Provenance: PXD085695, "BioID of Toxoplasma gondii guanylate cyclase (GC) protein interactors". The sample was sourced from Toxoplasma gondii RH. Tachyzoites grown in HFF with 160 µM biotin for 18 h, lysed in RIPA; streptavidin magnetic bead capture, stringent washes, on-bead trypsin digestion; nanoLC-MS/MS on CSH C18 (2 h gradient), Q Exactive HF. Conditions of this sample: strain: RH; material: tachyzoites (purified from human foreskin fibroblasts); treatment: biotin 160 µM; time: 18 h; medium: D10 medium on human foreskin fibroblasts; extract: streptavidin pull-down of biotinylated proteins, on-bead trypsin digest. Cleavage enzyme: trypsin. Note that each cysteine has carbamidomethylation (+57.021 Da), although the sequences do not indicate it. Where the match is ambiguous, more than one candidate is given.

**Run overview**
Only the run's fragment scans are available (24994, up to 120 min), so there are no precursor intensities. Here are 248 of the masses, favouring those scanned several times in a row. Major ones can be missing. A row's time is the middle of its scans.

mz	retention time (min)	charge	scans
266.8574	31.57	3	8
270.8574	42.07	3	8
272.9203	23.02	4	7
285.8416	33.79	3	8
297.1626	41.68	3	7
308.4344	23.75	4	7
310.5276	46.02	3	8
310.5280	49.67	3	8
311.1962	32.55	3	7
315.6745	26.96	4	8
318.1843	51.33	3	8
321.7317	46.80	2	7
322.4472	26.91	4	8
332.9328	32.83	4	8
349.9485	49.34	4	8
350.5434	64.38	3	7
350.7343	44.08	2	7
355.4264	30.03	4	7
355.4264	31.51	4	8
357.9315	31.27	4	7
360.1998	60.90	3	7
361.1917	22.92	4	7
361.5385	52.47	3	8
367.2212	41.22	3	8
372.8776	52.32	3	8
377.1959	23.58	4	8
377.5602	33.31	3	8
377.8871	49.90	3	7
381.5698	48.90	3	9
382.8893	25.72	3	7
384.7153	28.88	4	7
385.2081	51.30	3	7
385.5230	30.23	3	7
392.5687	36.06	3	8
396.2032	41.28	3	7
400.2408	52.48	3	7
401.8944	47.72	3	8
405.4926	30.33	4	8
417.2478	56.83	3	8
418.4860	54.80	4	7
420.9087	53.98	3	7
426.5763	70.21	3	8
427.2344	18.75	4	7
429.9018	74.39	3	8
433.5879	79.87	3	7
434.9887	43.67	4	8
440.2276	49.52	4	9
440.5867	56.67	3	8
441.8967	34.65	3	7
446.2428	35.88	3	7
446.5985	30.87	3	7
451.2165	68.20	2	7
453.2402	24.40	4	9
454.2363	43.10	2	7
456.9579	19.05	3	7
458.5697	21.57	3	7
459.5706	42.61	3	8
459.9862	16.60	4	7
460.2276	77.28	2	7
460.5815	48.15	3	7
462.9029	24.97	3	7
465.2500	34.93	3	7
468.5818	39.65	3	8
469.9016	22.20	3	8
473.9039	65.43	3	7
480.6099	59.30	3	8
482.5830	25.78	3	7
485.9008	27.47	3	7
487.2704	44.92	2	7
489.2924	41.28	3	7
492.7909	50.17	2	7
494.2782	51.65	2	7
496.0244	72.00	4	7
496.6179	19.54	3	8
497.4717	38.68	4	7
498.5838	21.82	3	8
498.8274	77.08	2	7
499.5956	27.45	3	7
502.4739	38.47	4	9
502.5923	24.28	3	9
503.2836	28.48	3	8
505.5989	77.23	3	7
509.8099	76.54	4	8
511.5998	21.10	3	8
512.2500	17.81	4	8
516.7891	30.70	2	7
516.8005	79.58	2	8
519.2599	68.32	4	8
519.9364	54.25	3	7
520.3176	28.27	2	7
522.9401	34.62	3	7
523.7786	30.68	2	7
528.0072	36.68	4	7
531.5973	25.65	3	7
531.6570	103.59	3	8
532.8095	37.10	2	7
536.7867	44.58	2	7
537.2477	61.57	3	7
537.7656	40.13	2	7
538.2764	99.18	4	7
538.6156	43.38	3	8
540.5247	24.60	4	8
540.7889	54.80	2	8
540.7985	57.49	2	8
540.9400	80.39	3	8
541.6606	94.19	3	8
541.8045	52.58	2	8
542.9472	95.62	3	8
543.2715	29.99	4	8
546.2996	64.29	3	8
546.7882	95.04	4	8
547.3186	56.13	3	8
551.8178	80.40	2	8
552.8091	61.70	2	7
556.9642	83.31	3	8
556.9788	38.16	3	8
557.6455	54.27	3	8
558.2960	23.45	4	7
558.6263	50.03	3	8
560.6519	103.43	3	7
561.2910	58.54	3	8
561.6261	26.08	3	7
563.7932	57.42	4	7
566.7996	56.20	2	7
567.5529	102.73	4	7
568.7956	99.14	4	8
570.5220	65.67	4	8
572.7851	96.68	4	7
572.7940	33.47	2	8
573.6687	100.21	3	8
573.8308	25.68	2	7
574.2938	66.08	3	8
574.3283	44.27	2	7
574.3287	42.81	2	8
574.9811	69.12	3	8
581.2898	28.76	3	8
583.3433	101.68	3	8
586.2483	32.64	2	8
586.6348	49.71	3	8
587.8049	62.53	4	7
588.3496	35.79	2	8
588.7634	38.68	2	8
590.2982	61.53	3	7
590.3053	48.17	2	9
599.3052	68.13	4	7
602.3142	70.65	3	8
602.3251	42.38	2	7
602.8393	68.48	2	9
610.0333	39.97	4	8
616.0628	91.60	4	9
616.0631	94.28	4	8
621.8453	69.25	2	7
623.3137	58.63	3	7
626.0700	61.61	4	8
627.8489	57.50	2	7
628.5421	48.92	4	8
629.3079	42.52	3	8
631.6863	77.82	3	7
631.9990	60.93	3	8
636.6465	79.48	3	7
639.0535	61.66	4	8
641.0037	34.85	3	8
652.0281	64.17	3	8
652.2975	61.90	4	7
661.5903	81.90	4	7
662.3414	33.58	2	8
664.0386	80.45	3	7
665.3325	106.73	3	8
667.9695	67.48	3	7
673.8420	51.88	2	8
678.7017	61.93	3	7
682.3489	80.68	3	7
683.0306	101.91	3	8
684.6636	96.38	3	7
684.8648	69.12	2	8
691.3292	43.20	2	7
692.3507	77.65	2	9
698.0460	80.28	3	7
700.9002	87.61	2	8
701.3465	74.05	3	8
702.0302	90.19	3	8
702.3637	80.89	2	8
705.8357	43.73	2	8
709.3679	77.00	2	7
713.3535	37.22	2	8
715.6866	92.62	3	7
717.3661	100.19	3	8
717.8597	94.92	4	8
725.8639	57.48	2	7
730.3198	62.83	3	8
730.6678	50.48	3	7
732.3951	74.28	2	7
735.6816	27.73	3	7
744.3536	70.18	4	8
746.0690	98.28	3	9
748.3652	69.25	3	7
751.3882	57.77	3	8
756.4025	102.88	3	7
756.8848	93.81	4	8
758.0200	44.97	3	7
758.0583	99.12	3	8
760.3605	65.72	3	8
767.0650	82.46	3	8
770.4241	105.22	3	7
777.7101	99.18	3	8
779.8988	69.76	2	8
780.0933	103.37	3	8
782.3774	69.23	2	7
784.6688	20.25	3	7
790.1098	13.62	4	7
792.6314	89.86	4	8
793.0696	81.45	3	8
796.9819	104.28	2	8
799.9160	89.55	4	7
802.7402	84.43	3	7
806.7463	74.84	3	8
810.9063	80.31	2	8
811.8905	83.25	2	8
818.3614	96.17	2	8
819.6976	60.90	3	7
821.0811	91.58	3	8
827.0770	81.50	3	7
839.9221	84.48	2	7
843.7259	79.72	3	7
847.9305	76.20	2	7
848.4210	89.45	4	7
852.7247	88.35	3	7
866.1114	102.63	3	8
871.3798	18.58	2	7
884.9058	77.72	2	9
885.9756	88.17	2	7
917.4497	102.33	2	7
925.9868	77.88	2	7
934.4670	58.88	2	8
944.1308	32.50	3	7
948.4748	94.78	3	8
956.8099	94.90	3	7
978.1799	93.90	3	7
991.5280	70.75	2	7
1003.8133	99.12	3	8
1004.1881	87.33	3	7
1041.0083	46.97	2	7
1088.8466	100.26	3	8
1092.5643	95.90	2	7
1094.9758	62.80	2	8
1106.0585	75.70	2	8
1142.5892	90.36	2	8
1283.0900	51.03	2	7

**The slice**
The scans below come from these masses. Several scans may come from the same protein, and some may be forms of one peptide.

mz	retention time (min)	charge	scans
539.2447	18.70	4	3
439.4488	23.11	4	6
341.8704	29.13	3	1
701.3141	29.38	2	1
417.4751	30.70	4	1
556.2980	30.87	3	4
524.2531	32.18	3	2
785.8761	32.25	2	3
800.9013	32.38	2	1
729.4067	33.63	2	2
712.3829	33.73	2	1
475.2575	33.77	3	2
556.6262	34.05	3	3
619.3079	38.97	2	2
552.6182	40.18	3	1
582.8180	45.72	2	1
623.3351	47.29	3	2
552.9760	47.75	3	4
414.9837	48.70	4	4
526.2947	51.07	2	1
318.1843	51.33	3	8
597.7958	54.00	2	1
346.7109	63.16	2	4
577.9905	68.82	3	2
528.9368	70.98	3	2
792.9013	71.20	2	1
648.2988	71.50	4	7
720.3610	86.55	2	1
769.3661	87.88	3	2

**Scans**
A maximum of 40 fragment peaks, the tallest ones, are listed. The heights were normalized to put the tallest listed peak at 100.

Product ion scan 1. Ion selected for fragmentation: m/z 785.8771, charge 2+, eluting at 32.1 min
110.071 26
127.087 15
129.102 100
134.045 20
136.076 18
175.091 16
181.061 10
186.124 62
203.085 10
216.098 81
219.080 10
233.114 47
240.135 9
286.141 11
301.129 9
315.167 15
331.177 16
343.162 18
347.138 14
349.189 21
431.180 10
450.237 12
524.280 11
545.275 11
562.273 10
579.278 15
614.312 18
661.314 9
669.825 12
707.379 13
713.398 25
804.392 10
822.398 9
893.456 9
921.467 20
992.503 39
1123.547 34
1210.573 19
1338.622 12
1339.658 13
Sequence: GKYTEKDVAMSQVD
Assignment confidence: very high, 99%
Protein: 60S ribosomal protein L26, putative (BN1205_003390, B6KH63)
Labelled peaks: 134.045 (y1); 233.114 (y2); 186.124 (b2); 349.189 (b3); 450.237 (b4); 579.278 (b5); 707.379 (b6); 822.398 (b7); 921.467 (b8); 992.503 (b9); 1123.547 (b10); 562.273 (b10(2+)); 1210.573 (b11); 1338.622 (b12); 669.825 (b12(2+)); 343.162 (y3-H2O); 431.180 (y4-NH3); 331.177 (b3-H2O); 804.392 (b7-H2O); 661.314 (b12-NH3(2+)); 175.091 (AM-CO internal); 203.085 (AM internal); 216.098 (SQ internal); 219.080 (MS internal); 286.141 (DVA internal); 315.167 (SQV internal); 347.138 (MSQ internal); 136.076 (immonium Y)

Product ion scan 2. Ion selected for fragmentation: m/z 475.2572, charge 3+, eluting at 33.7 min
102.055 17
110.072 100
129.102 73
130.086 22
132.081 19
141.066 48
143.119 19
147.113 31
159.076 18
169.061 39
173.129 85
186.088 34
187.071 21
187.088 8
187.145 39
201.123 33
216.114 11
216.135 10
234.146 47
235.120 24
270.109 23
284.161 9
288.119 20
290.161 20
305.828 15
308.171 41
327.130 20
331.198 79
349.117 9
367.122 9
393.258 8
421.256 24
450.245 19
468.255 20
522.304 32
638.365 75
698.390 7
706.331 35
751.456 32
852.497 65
Sequence: ANGETVTIGIHPSK
Assignment confidence: very high, 99%
Protein: 60S ribosomal protein L26, putative (BN1205_003390, B6KH63)
Labelled peaks: 147.113 (y1); 234.146 (y2); 331.198 (y3); 468.255 (y4); 638.365 (y6); 751.456 (y7); 852.497 (y8); 186.088 (b2); 129.102 (y1-H2O); 130.086 (y1-NH3); 216.135 (y2-H2O); 450.245 (y4-H2O); 169.061 (b2-NH3); 159.076 (GE-CO internal); 173.129 (TV-CO internal); 187.071 (GE internal); 201.123 (TV internal); 235.120 (HP internal); 270.109 (GET-H2O internal); 288.119 (GET internal); 308.171 (GIH internal); 421.256 (IGIH internal); 102.055 (immonium E); 110.072 (immonium H)

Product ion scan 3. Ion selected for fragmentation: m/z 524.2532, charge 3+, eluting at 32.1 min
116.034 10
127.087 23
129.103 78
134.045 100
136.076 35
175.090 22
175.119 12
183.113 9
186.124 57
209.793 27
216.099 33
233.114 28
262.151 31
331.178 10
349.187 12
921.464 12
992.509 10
The same neutral mass as scan 1, at another charge and at about the same time. Recurring here: scan 1's b2, b3, b8, b9, y1 and y2.
Sequence: GKYTEKDVAMSQVD
Assignment confidence: high, 90%
Protein: 60S ribosomal protein L26, putative (BN1205_003390, B6KH63)
Labelled peaks: 134.045 (y1); 233.114 (y2); 186.124 (b2); 349.187 (b3); 921.464 (b8); 992.509 (b9); 116.034 (y1-H2O); 331.178 (b3-H2O); 216.099 (SQ internal); 136.076 (immonium Y)

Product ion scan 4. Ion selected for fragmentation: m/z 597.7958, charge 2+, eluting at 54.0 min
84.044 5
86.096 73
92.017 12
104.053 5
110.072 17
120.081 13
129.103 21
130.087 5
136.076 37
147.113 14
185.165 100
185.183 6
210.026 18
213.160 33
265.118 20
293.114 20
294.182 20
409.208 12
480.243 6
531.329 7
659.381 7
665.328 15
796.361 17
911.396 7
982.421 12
Sequence: VLADMGQADFK
Assignment confidence: very high, 99%
Protein: Elongation factor Tu (BN1205_072470, B9PLT1)
Labelled peaks: 147.113 (y1); 294.182 (y2); 409.208 (y3); 480.243 (y4); 665.328 (y6); 796.361 (y7); 911.396 (y8); 982.421 (y9); 213.160 (b2); 129.103 (y1-H2O); 130.087 (y1-NH3); 185.165 (a2); 84.044 (immonium Q-NH3); 86.096 (immonium L/I); 104.053 (immonium M); 120.081 (immonium F)

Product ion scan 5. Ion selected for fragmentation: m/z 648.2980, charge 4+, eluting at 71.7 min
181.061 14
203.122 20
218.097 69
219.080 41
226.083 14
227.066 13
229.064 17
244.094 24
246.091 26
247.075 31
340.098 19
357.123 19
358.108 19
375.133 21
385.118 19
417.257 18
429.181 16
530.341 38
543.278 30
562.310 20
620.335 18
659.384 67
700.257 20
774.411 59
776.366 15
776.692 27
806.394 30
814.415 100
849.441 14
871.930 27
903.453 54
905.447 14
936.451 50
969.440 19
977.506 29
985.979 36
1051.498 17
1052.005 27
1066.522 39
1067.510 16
Sequence: unassigned

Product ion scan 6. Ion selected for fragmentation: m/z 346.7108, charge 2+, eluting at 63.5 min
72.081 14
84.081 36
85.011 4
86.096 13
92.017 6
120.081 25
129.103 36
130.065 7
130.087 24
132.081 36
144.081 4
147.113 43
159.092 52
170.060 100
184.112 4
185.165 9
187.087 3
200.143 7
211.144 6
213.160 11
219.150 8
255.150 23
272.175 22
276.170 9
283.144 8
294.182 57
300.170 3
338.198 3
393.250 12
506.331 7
Sequence: unassigned

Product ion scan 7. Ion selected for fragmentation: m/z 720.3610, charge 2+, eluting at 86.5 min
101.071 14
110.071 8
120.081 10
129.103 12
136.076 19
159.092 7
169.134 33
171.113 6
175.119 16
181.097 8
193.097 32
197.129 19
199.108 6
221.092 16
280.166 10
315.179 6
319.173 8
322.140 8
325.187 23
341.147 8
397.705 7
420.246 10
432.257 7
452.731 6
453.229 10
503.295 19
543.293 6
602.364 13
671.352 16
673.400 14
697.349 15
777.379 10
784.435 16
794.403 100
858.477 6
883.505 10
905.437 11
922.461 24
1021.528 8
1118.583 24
Sequence: GYTPVQPPFFMR
Assignment confidence: very high, 99%
Protein: serine--tRNA ligase (BN1205_000670, B6KHT7)
Labelled peaks: 175.119 (y1); 453.229 (y3); 697.349 (y5); 794.403 (y6); 397.705 (y6(2+)); 922.461 (y7); 1021.528 (y8); 1118.583 (y9); 221.092 (b2); 322.140 (b3); 777.379 (y6-NH3); 905.437 (y7-NH3); 193.097 (a2); 169.134 (PV-CO internal); 171.113 (TP-CO internal); 181.097 (TP-H2O internal); 197.129 (PV internal); 199.108 (TP internal); 325.187 (PVQ internal); 101.071 (immonium Q); 120.081 (immonium F); 136.076 (immonium Y)

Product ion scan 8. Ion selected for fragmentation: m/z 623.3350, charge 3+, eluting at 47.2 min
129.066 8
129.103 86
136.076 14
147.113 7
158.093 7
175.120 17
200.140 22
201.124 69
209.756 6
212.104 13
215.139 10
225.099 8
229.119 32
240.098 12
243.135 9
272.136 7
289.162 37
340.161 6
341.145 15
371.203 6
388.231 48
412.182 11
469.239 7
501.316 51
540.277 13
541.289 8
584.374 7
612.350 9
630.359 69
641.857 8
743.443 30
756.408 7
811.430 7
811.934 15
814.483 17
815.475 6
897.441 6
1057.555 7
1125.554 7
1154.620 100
Sequence: VEQGTAKPNEAIEIVGGR
Assignment confidence: very high, 99%
Protein: Elongation factor Tu (BN1205_072470, B9PLT1)
Labelled peaks: 175.120 (y1); 289.162 (y3); 388.231 (y4); 501.316 (y5); 630.359 (y6); 743.443 (y7); 814.483 (y8); 1154.620 (y11); 641.857 (y12(2+)); 756.408 (y15(2+)); 229.119 (b2); 811.430 (b8); 1125.554 (b11); 158.093 (y1-NH3); 272.136 (y3-NH3); 371.203 (y4-NH3); 612.350 (y6-H2O); 811.934 (y16-NH3(2+)); 201.124 (a2); 200.140 (AK internal); 212.104 (PN internal); 215.139 (IE-CO internal); 243.135 (IE internal); 341.145 (PNE internal); 412.182 (PNEA internal); 469.239 (KPNE internal)

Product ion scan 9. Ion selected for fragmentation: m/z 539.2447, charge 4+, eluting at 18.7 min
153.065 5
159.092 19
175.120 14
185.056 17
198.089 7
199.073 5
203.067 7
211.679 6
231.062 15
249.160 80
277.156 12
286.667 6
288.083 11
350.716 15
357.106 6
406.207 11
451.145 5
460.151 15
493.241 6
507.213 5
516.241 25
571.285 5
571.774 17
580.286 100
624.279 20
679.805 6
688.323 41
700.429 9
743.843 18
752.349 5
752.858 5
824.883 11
Sequence: YIDDGSQSEPSCDRRPGSK
Assignment confidence: high, 90%
Protein: Uncharacterized protein (BN1205_080810, A0A125YTG1)
Labelled peaks: 700.429 (y6); 350.716 (y6(2+)); 580.286 (y10(2+)); 688.323 (y12(2+)); 752.349 (y13(2+)); 277.156 (b2); 507.213 (b4); 571.285 (y10-H2O(2+)); 571.774 (y10-NH3(2+)); 679.805 (y12-NH3(2+)); 743.843 (y13-NH3(2+)); 249.160 (a2); 203.067 (DD-CO internal); 231.062 (DD internal); 288.083 (DDG internal); 460.151 (PSCD internal)

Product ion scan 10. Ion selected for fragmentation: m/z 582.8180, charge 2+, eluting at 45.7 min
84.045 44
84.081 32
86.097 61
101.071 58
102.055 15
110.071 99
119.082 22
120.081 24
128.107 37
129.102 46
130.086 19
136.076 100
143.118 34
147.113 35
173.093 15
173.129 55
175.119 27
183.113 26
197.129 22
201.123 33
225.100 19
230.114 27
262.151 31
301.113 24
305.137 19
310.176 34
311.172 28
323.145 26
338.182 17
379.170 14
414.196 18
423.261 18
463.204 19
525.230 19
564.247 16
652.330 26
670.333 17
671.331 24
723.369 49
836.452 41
Sequence: VTQLANDLYK
Assignment confidence: very high, 99%
Protein: Uncharacterized protein (BN1205_080810, A0A125YTG1)
Labelled peaks: 147.113 (y1); 310.176 (y2); 423.261 (y3); 652.330 (y5); 723.369 (y6); 836.452 (y7); 201.123 (b2); 129.102 (y1-H2O); 130.086 (y1-NH3); 183.113 (b2-H2O); 311.172 (b3-H2O); 173.129 (a2); 230.114 (TQ internal); 301.113 (AND internal); 414.196 (LAND internal); 84.045 (immonium Q-NH3); 84.081 (immonium K-NH3); 86.097 (immonium L/I); 101.071 (immonium Q); 136.076 (immonium Y)

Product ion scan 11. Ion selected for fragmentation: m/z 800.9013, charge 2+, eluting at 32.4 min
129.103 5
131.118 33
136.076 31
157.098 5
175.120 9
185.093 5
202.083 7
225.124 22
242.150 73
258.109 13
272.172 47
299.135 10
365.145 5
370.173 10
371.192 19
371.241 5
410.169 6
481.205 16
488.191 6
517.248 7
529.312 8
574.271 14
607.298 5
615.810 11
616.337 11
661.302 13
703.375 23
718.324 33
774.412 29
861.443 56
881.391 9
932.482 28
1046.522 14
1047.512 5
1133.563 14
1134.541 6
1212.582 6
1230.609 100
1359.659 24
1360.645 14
Sequence: LQEPSNASASSSAVPR
Assignment confidence: very high, 99%
Protein: DNA replication licensing factor MCM6 (BN1205_069990, A0A125YGJ7)
Labelled peaks: 175.120 (y1); 272.172 (y2); 371.241 (y3); 529.312 (y5); 616.337 (y6); 703.375 (y7); 774.412 (y8); 861.443 (y9); 932.482 (y10); 1046.522 (y11); 1133.563 (y12); 1230.609 (y13); 615.810 (y13(2+)); 1359.659 (y14); 242.150 (b2); 371.192 (b3); 607.298 (y13-NH3(2+)); 225.124 (b2-NH3); 881.391 (b9-NH3); 157.098 (PS-CO internal); 185.093 (PS internal); 202.083 (SN internal); 258.109 (QE internal); 299.135 (PSN internal); 370.173 (PSNA internal)

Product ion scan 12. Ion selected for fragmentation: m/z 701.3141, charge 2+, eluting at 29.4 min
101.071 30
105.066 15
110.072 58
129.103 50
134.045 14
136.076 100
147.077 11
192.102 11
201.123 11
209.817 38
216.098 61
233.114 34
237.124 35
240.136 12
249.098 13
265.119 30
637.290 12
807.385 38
Sequence: YTEKDVAM[+15.9949]SQVD
Assignment confidence: high, 90%
Protein: 60S ribosomal protein L26, putative (BN1205_003390, B6KH63)
Labelled peaks: 134.045 (y1); 233.114 (y2); 265.119 (b2); 637.290 (b5); 807.385 (b7); 237.124 (a2); 216.098 (SQ internal); 101.071 (immonium Q); 136.076 (immonium Y)

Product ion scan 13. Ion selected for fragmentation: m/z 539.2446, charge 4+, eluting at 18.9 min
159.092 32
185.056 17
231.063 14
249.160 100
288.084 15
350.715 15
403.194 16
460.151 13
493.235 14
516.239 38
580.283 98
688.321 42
Same precursor as scan 9 and at about the same time. Recurring here: that scan's y6(2+), y10(2+) and y12(2+).
Sequence: YIDDGSQSEPSCDRRPGSK
Assignment confidence: low, 60%
Protein: Uncharacterized protein (BN1205_080810, A0A125YTG1), if the peptide is right
Labelled peaks: 350.715 (y6(2+)); 580.283 (y10(2+)); 688.321 (y12(2+)); 249.160 (a2); 231.063 (DD internal); 288.084 (DDG internal); 460.151 (PSCD internal)

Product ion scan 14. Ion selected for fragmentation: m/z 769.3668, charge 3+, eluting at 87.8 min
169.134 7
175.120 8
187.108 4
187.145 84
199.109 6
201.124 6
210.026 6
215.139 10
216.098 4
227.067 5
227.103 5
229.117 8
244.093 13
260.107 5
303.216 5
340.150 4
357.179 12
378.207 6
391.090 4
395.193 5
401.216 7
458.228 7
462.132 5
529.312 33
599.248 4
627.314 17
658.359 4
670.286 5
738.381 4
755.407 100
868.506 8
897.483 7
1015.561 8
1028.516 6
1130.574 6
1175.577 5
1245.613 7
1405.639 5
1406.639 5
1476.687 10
Sequence: TIQDLMQACDDFIPEPERK
Assignment confidence: very high, 99%
Protein: Elongation factor Tu (BN1205_072470, B9PLT1)
Labelled peaks: 303.216 (y2); 529.312 (y4); 658.359 (y5); 755.407 (y6); 378.207 (y6(2+)); 1015.561 (y8); 1130.574 (y9); 1245.613 (y10); 1405.639 (y11); 1476.687 (y12); 215.139 (b2); 458.228 (b4); 738.381 (y6-NH3); 187.145 (a2); 199.109 (PE-CO internal); 201.124 (DL-CO internal); 216.098 (QD-CO internal); 227.103 (PE internal); 229.117 (DL internal); 244.093 (QD internal); 260.107 (MQ internal); 357.179 (IQD internal); 391.090 (CDD internal); 462.132 (ACDD internal); 1406.639 (y11+i)

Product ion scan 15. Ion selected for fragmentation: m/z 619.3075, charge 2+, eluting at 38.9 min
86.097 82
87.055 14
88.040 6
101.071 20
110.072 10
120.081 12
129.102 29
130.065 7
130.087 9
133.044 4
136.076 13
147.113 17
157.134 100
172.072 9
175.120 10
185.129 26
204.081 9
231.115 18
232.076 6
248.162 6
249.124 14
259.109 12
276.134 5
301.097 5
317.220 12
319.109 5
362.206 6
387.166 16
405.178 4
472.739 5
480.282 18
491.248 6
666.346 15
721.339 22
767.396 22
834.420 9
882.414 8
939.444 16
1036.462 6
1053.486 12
Sequence: ALNGDTGEYGIK
Assignment confidence: very high, 99%
Protein: Elongation factor Tu (BN1205_072470, B9PLT1)
Labelled peaks: 147.113 (y1); 317.220 (y3); 480.282 (y4); 666.346 (y6); 767.396 (y7); 882.414 (y8); 939.444 (y9); 1053.486 (y10); 185.129 (b2); 129.102 (y1-H2O); 130.087 (y1-NH3); 1036.462 (y10-NH3); 157.134 (a2); 172.072 (NG internal); 86.097 (immonium L/I); 87.055 (immonium N); 88.040 (immonium D); 136.076 (immonium Y)

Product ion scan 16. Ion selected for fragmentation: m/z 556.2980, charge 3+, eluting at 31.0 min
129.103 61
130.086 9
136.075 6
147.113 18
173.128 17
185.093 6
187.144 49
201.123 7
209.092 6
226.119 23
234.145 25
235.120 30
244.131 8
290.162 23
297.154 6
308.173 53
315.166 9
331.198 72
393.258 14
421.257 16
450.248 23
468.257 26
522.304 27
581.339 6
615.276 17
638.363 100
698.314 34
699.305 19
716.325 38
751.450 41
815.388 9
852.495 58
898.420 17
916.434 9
Compared with scan 2, this peptide measures about 243.12 Da heavier. Recurring here: that scan's y1, y2, y3, y4, y6, y7 and y8.
Sequence: DKANGETVTIGIHPSK
Assignment confidence: very high, 99%
Protein: 60S ribosomal protein L26, putative (BN1205_003390, B6KH63)
Labelled peaks: 147.113 (y1); 234.145 (y2); 331.198 (y3); 468.257 (y4); 581.339 (y5); 638.363 (y6); 751.450 (y7); 852.495 (y8); 244.131 (b2); 315.166 (b3); 615.276 (b6); 716.325 (b7); 815.388 (b8); 916.434 (b9); 129.103 (y1-H2O); 130.086 (y1-NH3); 450.248 (y4-H2O); 226.119 (b2-H2O); 297.154 (b3-H2O); 698.314 (b7-H2O); 699.305 (b7-NH3); 898.420 (b9-H2O); 173.128 (TV-CO internal); 185.093 (PS internal); 201.123 (TV internal); 235.120 (HP internal); 308.173 (GIH internal); 421.257 (IGIH internal)

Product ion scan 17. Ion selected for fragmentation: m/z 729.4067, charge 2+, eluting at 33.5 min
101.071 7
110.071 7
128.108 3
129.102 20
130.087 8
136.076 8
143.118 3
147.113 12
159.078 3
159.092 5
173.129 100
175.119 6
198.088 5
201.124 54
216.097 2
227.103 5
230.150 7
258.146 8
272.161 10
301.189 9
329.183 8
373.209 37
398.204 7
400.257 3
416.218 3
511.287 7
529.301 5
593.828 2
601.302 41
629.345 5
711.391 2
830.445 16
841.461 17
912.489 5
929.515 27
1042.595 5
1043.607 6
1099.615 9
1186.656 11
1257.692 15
Sequence: TVASGIVTKPMPEK
Assignment confidence: very high, 99%
Protein: Elongation factor Tu (BN1205_072470, B9PLT1)
Labelled peaks: 147.113 (y1); 373.209 (y3); 601.302 (y5); 830.445 (y7); 929.515 (y8); 1042.595 (y9); 1099.615 (y10); 1186.656 (y11); 593.828 (y11(2+)); 1257.692 (y12); 629.345 (y12(2+)); 201.124 (b2); 272.161 (b3); 416.218 (b5); 529.301 (b6); 129.102 (y1-H2O); 130.087 (y1-NH3); 258.146 (y2-H2O); 912.489 (y8-NH3); 398.204 (b5-H2O); 511.287 (b6-H2O); 173.129 (a2); 159.078 (AS internal); 198.088 (ASG-H2O internal); 216.097 (ASG internal); 227.103 (PE internal); 230.150 (TK internal); 329.183 (ASGI internal); 1043.607 (y9+i)

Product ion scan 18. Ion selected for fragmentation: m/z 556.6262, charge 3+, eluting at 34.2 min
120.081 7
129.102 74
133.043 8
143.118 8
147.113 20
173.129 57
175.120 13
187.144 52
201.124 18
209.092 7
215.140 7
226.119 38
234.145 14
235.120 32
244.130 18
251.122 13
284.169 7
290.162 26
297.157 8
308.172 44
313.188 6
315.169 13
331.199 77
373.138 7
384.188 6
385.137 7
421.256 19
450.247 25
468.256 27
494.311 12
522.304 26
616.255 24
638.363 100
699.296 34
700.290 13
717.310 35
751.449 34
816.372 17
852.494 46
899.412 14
Relative to scan 16, the neutral mass is about 0.98 Da heavier. Recurring here: scan 16's b3, y1, y2, y3, y4, y6, y7 and y8. Moved by the same mass: scan 16's b6 to 616.255, b7 to 717.310, b8 to 816.372.
Sequence: DKAN[+0.9840]GETVTIGIHPSK
Assignment confidence: high, 90%
Protein: 60S ribosomal protein L26, putative (BN1205_003390, B6KH63)
Labelled peaks: 147.113 (y1); 234.145 (y2); 331.199 (y3); 468.256 (y4); 638.363 (y6); 751.449 (y7); 852.494 (y8); 244.130 (b2); 315.169 (b3); 616.255 (b6); 717.310 (b7); 816.372 (b8); 129.102 (y1-H2O); 313.188 (y3-H2O); 450.247 (y4-H2O); 226.119 (b2-H2O); 297.157 (b3-H2O); 699.296 (b7-H2O); 899.412 (b9-H2O); 173.129 (TV-CO internal); 187.144 (TI-CO internal); 201.124 (TV internal); 215.140 (TI internal); 235.120 (HP internal); 308.172 (GIH internal); 373.138 (AN[+0.9840]GE internal); 421.256 (IGIH internal)

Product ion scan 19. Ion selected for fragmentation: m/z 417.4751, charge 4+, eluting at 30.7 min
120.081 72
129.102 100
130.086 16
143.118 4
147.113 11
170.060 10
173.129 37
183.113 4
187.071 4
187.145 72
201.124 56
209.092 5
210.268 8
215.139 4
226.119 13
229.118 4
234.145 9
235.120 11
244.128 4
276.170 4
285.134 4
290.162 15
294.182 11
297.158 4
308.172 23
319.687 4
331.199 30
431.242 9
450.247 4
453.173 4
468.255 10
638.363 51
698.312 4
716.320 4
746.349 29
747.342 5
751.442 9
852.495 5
Same neutral mass as scan 16, at another charge and at about the same time. The peaks in common include scan 16's b7, y1, y2, y3, y4, y6, y7 and y8.
Sequence: DKANGETVTIGIHPSK
Assignment confidence: very high, 99%
Protein: 60S ribosomal protein L26, putative (BN1205_003390, B6KH63)
Labelled peaks: 147.113 (y1); 234.145 (y2); 331.199 (y3); 468.255 (y4); 638.363 (y6); 319.687 (y6(2+)); 751.442 (y7); 852.495 (y8); 244.128 (b2); 716.320 (b7); 129.102 (y1-H2O); 130.086 (y1-NH3); 450.247 (y4-H2O); 226.119 (b2-H2O); 297.158 (b3-H2O); 698.312 (b7-H2O); 308.172 (GIH internal)

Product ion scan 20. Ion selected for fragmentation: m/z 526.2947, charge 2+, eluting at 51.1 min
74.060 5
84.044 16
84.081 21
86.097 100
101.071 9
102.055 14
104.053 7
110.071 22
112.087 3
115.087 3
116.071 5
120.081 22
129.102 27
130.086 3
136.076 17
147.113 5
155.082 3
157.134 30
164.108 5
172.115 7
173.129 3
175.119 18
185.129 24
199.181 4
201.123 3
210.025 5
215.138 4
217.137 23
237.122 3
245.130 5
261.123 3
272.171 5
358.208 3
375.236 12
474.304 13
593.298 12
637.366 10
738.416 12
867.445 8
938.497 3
Sequence: LAETYVSLR
Assignment confidence: very high, 99%
Protein: DNA replication licensing factor MCM6 (BN1205_069990, A0A125YGJ7)
Labelled peaks: 175.119 (y1); 375.236 (y3); 474.304 (y4); 637.366 (y5); 738.416 (y6); 938.497 (y8); 185.129 (b2); 358.208 (y3-NH3); 157.134 (a2); 173.129 (SL-CO internal); 201.123 (SL internal); 74.060 (immonium T); 84.044 (immonium E-H2O); 86.097 (immonium L/I); 102.055 (immonium E); 112.087 (immonium R-NH3); 136.076 (immonium Y)

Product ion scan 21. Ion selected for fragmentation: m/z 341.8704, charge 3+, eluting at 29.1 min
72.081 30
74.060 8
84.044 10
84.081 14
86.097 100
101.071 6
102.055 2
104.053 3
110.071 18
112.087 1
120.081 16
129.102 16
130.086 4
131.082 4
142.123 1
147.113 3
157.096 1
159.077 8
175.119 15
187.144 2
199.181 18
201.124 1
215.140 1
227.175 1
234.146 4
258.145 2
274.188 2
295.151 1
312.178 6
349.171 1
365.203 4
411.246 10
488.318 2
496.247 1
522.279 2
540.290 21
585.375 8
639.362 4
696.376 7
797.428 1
Sequence: LITGVEVHR
Assignment confidence: very high, 99%
Protein: RNA cytidine acetyltransferase (BN1205_071125, V4YZY2)
Labelled peaks: 175.119 (y1); 312.178 (y2); 411.246 (y3); 540.290 (y4); 639.362 (y5); 696.376 (y6); 797.428 (y7); 227.175 (b2); 295.151 (y2-NH3); 522.279 (y4-H2O); 199.181 (a2); 129.102 (GV-CO internal); 131.082 (TG-CO internal); 157.096 (GV internal); 159.077 (TG internal); 187.144 (IT-CO internal); 215.140 (IT internal); 258.145 (TGV internal); 72.081 (immonium V); 74.060 (immonium T); 84.044 (immonium E-H2O); 86.097 (immonium L/I); 102.055 (immonium E); 110.071 (immonium H); 112.087 (immonium R-NH3)

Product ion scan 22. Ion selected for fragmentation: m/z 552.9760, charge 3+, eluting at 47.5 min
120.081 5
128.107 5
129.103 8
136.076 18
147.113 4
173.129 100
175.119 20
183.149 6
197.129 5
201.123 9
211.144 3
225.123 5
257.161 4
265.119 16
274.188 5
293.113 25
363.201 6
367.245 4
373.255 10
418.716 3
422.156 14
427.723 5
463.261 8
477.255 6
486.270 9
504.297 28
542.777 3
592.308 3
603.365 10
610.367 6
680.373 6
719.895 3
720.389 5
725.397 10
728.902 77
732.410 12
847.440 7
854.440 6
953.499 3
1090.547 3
Sequence: SLPIRKDDEVMVVR
Assignment confidence: very high, 99%
Protein: 60S ribosomal protein L26, putative (BN1205_003390, B6KH63)
Labelled peaks: 175.119 (y1); 274.188 (y2); 373.255 (y3); 504.297 (y4); 603.365 (y5); 732.410 (y6); 847.440 (y7); 1090.547 (y9); 680.373 (y11(2+)); 728.902 (y12(2+)); 486.270 (y12(3+)); 201.123 (b2); 463.261 (b8(2+)); 257.161 (y2-NH3); 719.895 (y12-H2O(2+)); 720.389 (y12-NH3(2+)); 173.129 (a2); 183.149 (LP-CO internal); 211.144 (LP internal); 367.245 (PIR internal); 610.367 (PIRKD internal); 725.397 (PIRKDD internal)

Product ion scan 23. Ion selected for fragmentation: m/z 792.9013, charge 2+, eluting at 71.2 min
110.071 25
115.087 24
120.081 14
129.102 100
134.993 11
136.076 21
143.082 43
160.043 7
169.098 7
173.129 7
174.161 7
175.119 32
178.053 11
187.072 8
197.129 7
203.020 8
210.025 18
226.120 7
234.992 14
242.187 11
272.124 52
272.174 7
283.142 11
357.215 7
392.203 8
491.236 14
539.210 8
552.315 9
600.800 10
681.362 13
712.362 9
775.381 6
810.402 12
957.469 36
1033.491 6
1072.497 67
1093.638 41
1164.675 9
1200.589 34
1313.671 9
Sequence: AAELKDFEETLYR
Assignment confidence: very high, 99%
Protein: serine--tRNA ligase (BN1205_000670, B6KHT7)
Labelled peaks: 175.119 (y1); 552.315 (y4); 681.362 (y5); 810.402 (y6); 957.469 (y7); 1072.497 (y8); 1200.589 (y9); 600.800 (y9(2+)); 1313.671 (y10); 143.082 (b2); 272.124 (b3); 1033.491 (b9); 115.087 (a2); 242.187 (LK internal); 357.215 (LKD internal); 120.081 (immonium F); 136.076 (immonium Y)

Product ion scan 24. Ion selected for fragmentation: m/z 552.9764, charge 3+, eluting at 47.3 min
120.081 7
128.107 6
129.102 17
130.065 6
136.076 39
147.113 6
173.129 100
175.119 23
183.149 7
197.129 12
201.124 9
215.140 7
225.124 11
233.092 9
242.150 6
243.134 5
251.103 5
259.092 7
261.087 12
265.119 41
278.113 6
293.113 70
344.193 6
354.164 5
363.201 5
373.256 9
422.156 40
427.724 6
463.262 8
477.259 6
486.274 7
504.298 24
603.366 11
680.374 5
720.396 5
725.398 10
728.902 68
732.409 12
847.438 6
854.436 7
Same precursor as scan 22 and at about the same time. Recurring here: scan 22's y3, y4, y5, y6, y7, y11(2+), y12(2+) and y12(3+).
Sequence: SLPIRKDDEVMVVR
Assignment confidence: very high, 99%
Protein: 60S ribosomal protein L26, putative (BN1205_003390, B6KH63)
Labelled peaks: 175.119 (y1); 373.256 (y3); 504.298 (y4); 603.366 (y5); 732.409 (y6); 847.438 (y7); 680.374 (y11(2+)); 728.902 (y12(2+)); 486.274 (y12(3+)); 201.124 (b2); 463.262 (b8(2+)); 720.396 (y12-NH3(2+)); 173.129 (a2); 725.398 (PIRKDD internal)

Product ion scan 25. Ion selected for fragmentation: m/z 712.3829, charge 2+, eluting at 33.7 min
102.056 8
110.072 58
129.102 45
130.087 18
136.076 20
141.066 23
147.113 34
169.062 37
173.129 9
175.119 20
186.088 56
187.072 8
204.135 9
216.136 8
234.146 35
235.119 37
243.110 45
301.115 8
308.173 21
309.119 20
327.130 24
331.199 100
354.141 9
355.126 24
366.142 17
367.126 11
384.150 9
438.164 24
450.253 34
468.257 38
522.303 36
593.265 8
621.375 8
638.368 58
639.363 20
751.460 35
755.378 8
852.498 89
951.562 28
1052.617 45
Same neutral mass as scan 2, in a different charge state and at about the same time. The peaks in common include that scan's b2, y1, y2, y3, y4, y6, y7 and y8.
Sequence: ANGETVTIGIHPSK
Assignment confidence: very high, 99%
Protein: 60S ribosomal protein L26, putative (BN1205_003390, B6KH63)
Labelled peaks: 147.113 (y1); 234.146 (y2); 331.199 (y3); 468.257 (y4); 638.368 (y6); 751.460 (y7); 852.498 (y8); 951.562 (y9); 1052.617 (y10); 186.088 (b2); 243.110 (b3); 129.102 (y1-H2O); 130.087 (y1-NH3); 216.136 (y2-H2O); 450.253 (y4-H2O); 169.062 (b2-NH3); 354.141 (b4-H2O); 355.126 (b4-NH3); 187.072 (GE internal); 235.119 (HP internal); 301.115 (NGE internal); 308.173 (GIH internal); 102.056 (immonium E); 110.072 (immonium H)

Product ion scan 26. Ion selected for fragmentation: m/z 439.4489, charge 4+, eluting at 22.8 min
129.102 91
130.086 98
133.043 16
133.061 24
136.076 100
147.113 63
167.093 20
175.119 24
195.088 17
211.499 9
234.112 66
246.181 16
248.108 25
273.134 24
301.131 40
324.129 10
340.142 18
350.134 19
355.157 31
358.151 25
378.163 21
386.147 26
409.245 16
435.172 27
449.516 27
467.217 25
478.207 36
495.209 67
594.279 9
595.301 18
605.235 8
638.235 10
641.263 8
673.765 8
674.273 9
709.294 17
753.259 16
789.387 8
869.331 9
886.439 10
Sequence: HYGHVDCPGHADYVK
Assignment confidence: very high, 99%
Protein: Elongation factor Tu (BN1205_072470, B9PLT1)
Labelled peaks: 147.113 (y1); 246.181 (y2); 409.245 (y3); 595.301 (y5); 789.387 (y7); 886.439 (y8); 301.131 (b2); 358.151 (b3); 495.209 (b4); 248.108 (b4(2+)); 594.279 (b5); 709.294 (b6); 355.157 (b6(2+)); 869.331 (b7); 435.172 (b7(2+)); 673.765 (b12(2+)); 449.516 (b12(3+)); 129.102 (y1-H2O); 130.086 (y1-NH3); 340.142 (b3-H2O); 273.134 (a2); 467.217 (a4); 167.093 (GH-CO internal); 195.088 (GH internal); 324.129 (HAD internal); 350.134 (ADY internal); 378.163 (DYV internal); 478.207 (PGHAD internal); 641.263 (PGHADY internal); 133.043 (immonium C(cam)); 136.076 (immonium Y)

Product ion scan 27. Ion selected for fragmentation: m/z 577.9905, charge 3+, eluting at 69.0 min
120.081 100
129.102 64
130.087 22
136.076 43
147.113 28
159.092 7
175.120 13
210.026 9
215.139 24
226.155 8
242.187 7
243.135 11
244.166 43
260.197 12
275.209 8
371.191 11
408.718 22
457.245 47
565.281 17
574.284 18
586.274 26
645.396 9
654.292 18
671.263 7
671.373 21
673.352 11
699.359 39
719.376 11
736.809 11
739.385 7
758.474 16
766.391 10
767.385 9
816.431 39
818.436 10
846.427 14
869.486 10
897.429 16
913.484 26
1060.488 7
Sequence: WRENLFQLEQLKK
Assignment confidence: very high, 99%
Protein: serine--tRNA ligase (BN1205_000670, B6KHT7)
Labelled peaks: 147.113 (y1); 275.209 (y2); 645.396 (y5); 758.474 (y6); 586.274 (b4); 699.359 (b5); 846.427 (b6); 129.102 (y1-H2O); 130.087 (y1-NH3); 818.436 (a6); 371.191 (QLE internal); 120.081 (immonium F); 159.092 (immonium W)

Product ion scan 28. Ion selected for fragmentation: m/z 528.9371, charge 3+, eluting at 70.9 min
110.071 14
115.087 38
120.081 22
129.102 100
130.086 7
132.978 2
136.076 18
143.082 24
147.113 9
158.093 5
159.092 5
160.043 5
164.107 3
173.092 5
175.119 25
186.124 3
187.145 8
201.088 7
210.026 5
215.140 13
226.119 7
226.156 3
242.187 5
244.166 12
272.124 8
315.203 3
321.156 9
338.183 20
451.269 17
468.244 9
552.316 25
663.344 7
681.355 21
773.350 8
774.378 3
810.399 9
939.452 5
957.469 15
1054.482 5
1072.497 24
Same neutral mass as scan 23, at another charge and at about the same time. Shared peaks include that scan's b2, b3, y1, y4, y5, y6, y7 and y8.
Sequence: AAELKDFEETLYR
Assignment confidence: very high, 99%
Protein: serine--tRNA ligase (BN1205_000670, B6KHT7)
Labelled peaks: 175.119 (y1); 338.183 (y2); 451.269 (y3); 552.316 (y4); 681.355 (y5); 810.399 (y6); 957.469 (y7); 1072.497 (y8); 143.082 (b2); 272.124 (b3); 158.093 (y1-NH3); 321.156 (y2-NH3); 663.344 (y5-H2O); 939.452 (y7-H2O); 1054.482 (y8-H2O); 115.087 (a2); 173.092 (AE-CO internal); 187.145 (TL-CO internal); 201.088 (AE internal); 215.140 (TL internal); 242.187 (LK internal); 120.081 (immonium F); 136.076 (immonium Y)

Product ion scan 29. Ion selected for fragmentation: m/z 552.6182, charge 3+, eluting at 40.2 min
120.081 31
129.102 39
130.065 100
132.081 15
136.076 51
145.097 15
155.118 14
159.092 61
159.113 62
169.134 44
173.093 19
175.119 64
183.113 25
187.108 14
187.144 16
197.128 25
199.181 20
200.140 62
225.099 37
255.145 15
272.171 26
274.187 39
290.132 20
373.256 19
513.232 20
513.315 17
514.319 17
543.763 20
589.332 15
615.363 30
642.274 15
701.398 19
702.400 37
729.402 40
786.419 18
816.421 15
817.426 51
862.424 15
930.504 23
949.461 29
Sequence: SVPVSNDEVNNQVVR
Assignment confidence: high, 90%
Protein: serine--tRNA ligase (BN1205_000670, B6KHT7)
Labelled peaks: 175.119 (y1); 274.187 (y2); 373.256 (y3); 615.363 (y5); 729.402 (y6); 187.108 (b2); 159.113 (a2); 513.232 (PVSND internal); 642.274 (PVSNDE internal)

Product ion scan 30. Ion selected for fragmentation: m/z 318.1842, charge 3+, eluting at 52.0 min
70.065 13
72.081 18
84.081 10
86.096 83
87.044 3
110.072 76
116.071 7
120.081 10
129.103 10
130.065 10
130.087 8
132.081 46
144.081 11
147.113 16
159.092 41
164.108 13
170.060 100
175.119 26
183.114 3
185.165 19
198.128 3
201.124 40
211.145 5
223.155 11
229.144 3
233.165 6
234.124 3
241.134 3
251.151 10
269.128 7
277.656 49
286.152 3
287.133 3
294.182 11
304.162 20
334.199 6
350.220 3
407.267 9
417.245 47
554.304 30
Sequence: WVIHIER
Assignment confidence: very high, 99%
Protein: 60S ribosomal protein L26, putative (BN1205_003390, B6KH63)
Labelled peaks: 175.119 (y1); 304.162 (y2); 417.245 (y3); 554.304 (y4); 277.656 (y4(2+)); 334.199 (y5(2+)); 286.152 (b2); 287.133 (y2-NH3); 223.155 (IH-CO internal); 251.151 (IH internal); 350.220 (VIH internal); 72.081 (immonium V); 86.096 (immonium L/I); 110.072 (immonium H); 159.092 (immonium W)

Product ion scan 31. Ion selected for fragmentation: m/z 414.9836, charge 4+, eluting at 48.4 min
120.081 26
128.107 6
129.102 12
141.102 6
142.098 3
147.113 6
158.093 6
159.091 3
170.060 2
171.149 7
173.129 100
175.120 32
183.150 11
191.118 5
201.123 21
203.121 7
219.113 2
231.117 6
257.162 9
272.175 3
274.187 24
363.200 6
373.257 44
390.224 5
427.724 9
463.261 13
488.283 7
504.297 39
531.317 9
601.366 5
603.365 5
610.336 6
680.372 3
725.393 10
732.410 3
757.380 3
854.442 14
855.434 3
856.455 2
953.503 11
Same neutral mass as scan 22, in a different charge state. Shared peaks include that scan's b8(2+), y1, y2, y3, y4, y5, y6 and y11(2+).
Sequence: SLPIRKDDEVMVVR
Assignment confidence: very high, 99%
Protein: 60S ribosomal protein L26, putative (BN1205_003390, B6KH63)
Labelled peaks: 175.120 (y1); 274.187 (y2); 373.257 (y3); 504.297 (y4); 603.365 (y5); 732.410 (y6); 680.372 (y11(2+)); 201.123 (b2); 463.261 (b8(2+)); 158.093 (y1-NH3); 257.162 (y2-NH3); 173.129 (a2); 203.121 (VM-CO internal); 231.117 (VM internal); 725.393 (PIRKDD internal)

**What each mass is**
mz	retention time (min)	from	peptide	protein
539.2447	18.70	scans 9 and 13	YIDDGSQSEPSCDRRPGSK	Uncharacterized protein (A0A125YTG1)
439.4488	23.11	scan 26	HYGHVDCPGHADYVK	Elongation factor Tu (B9PLT1)
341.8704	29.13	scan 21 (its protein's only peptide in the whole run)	LITGVEVHR	RNA cytidine acetyltransferase (V4YZY2) (rests on one peptide)
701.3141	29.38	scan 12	YTEKDVAM[+15.9949]SQVD	60S ribosomal protein L26, putative (B6KH63)
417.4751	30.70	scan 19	DKANGETVTIGIHPSK	60S ribosomal protein L26, putative (B6KH63)
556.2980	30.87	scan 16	DKANGETVTIGIHPSK	60S ribosomal protein L26, putative (B6KH63)
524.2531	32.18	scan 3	GKYTEKDVAMSQVD	60S ribosomal protein L26, putative (B6KH63)
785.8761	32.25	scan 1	GKYTEKDVAMSQVD	60S ribosomal protein L26, putative (B6KH63)
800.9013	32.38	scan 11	LQEPSNASASSSAVPR	DNA replication licensing factor MCM6 (A0A125YGJ7)
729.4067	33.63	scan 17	TVASGIVTKPMPEK	Elongation factor Tu (B9PLT1)
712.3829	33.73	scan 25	ANGETVTIGIHPSK	60S ribosomal protein L26, putative (B6KH63)
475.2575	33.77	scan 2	ANGETVTIGIHPSK	60S ribosomal protein L26, putative (B6KH63)
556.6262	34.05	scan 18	DKAN[+0.9840]GETVTIGIHPSK	60S ribosomal protein L26, putative (B6KH63)
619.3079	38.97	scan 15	ALNGDTGEYGIK	Elongation factor Tu (B9PLT1)
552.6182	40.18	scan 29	SVPVSNDEVNNQVVR	serine--tRNA ligase (B6KHT7)
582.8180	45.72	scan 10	VTQLANDLYK	Uncharacterized protein (A0A125YTG1)
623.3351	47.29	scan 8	VEQGTAKPNEAIEIVGGR	Elongation factor Tu (B9PLT1)
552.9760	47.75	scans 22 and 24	SLPIRKDDEVMVVR	60S ribosomal protein L26, putative (B6KH63)
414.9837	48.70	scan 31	SLPIRKDDEVMVVR	60S ribosomal protein L26, putative (B6KH63)
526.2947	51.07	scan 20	LAETYVSLR	DNA replication licensing factor MCM6 (A0A125YGJ7)
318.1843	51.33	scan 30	WVIHIER	60S ribosomal protein L26, putative (B6KH63)
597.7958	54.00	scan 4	VLADMGQADFK	Elongation factor Tu (B9PLT1)
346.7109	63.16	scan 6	unknown	-
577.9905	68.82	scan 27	WRENLFQLEQLKK	serine--tRNA ligase (B6KHT7)
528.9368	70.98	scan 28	AAELKDFEETLYR	serine--tRNA ligase (B6KHT7)
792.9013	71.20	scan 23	AAELKDFEETLYR	serine--tRNA ligase (B6KHT7)
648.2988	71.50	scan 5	unknown	-
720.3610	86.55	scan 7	GYTPVQPPFFMR	serine--tRNA ligase (B6KHT7)
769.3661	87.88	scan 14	TIQDLMQACDDFIPEPERK	Elongation factor Tu (B9PLT1)

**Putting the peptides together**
- Scans 1, 2, 3, 12, 16, 18, 19, 22, 24, 25, 30 and 31: 6 peptides of 60S ribosomal protein L26, putative (BN1205_003390, B6KH63). These scans cover residues 46-59, 77-83, 87-102 and 128-141 of its 141 residues.
- Scans 4, 8, 14, 15, 17 and 26: 6 peptides of Elongation factor Tu (BN1205_072470, B9PLT1). These scans cover residues 188-198, 229-243, 331-361, 387-404 and 539-552 of its 552 residues.
- Scans 7, 23, 27, 28 and 29: 4 peptides of serine--tRNA ligase (BN1205_000670, B6KHT7). These scans cover residues 43-55, 118-132, 201-212 and 219-231 of its 482 residues.
- Scans 9 and 10: 2 peptides of Uncharacterized protein (BN1205_080810, A0A125YTG1). These scans cover residues 29-38 and 494-512 of its 512 residues. Scan 13 may belong here too.
- Scans 11 and 20: 2 peptides of DNA replication licensing factor MCM6 (BN1205_069990, A0A125YGJ7). These scans cover residues 298-313 and 699-707 of its 972 residues.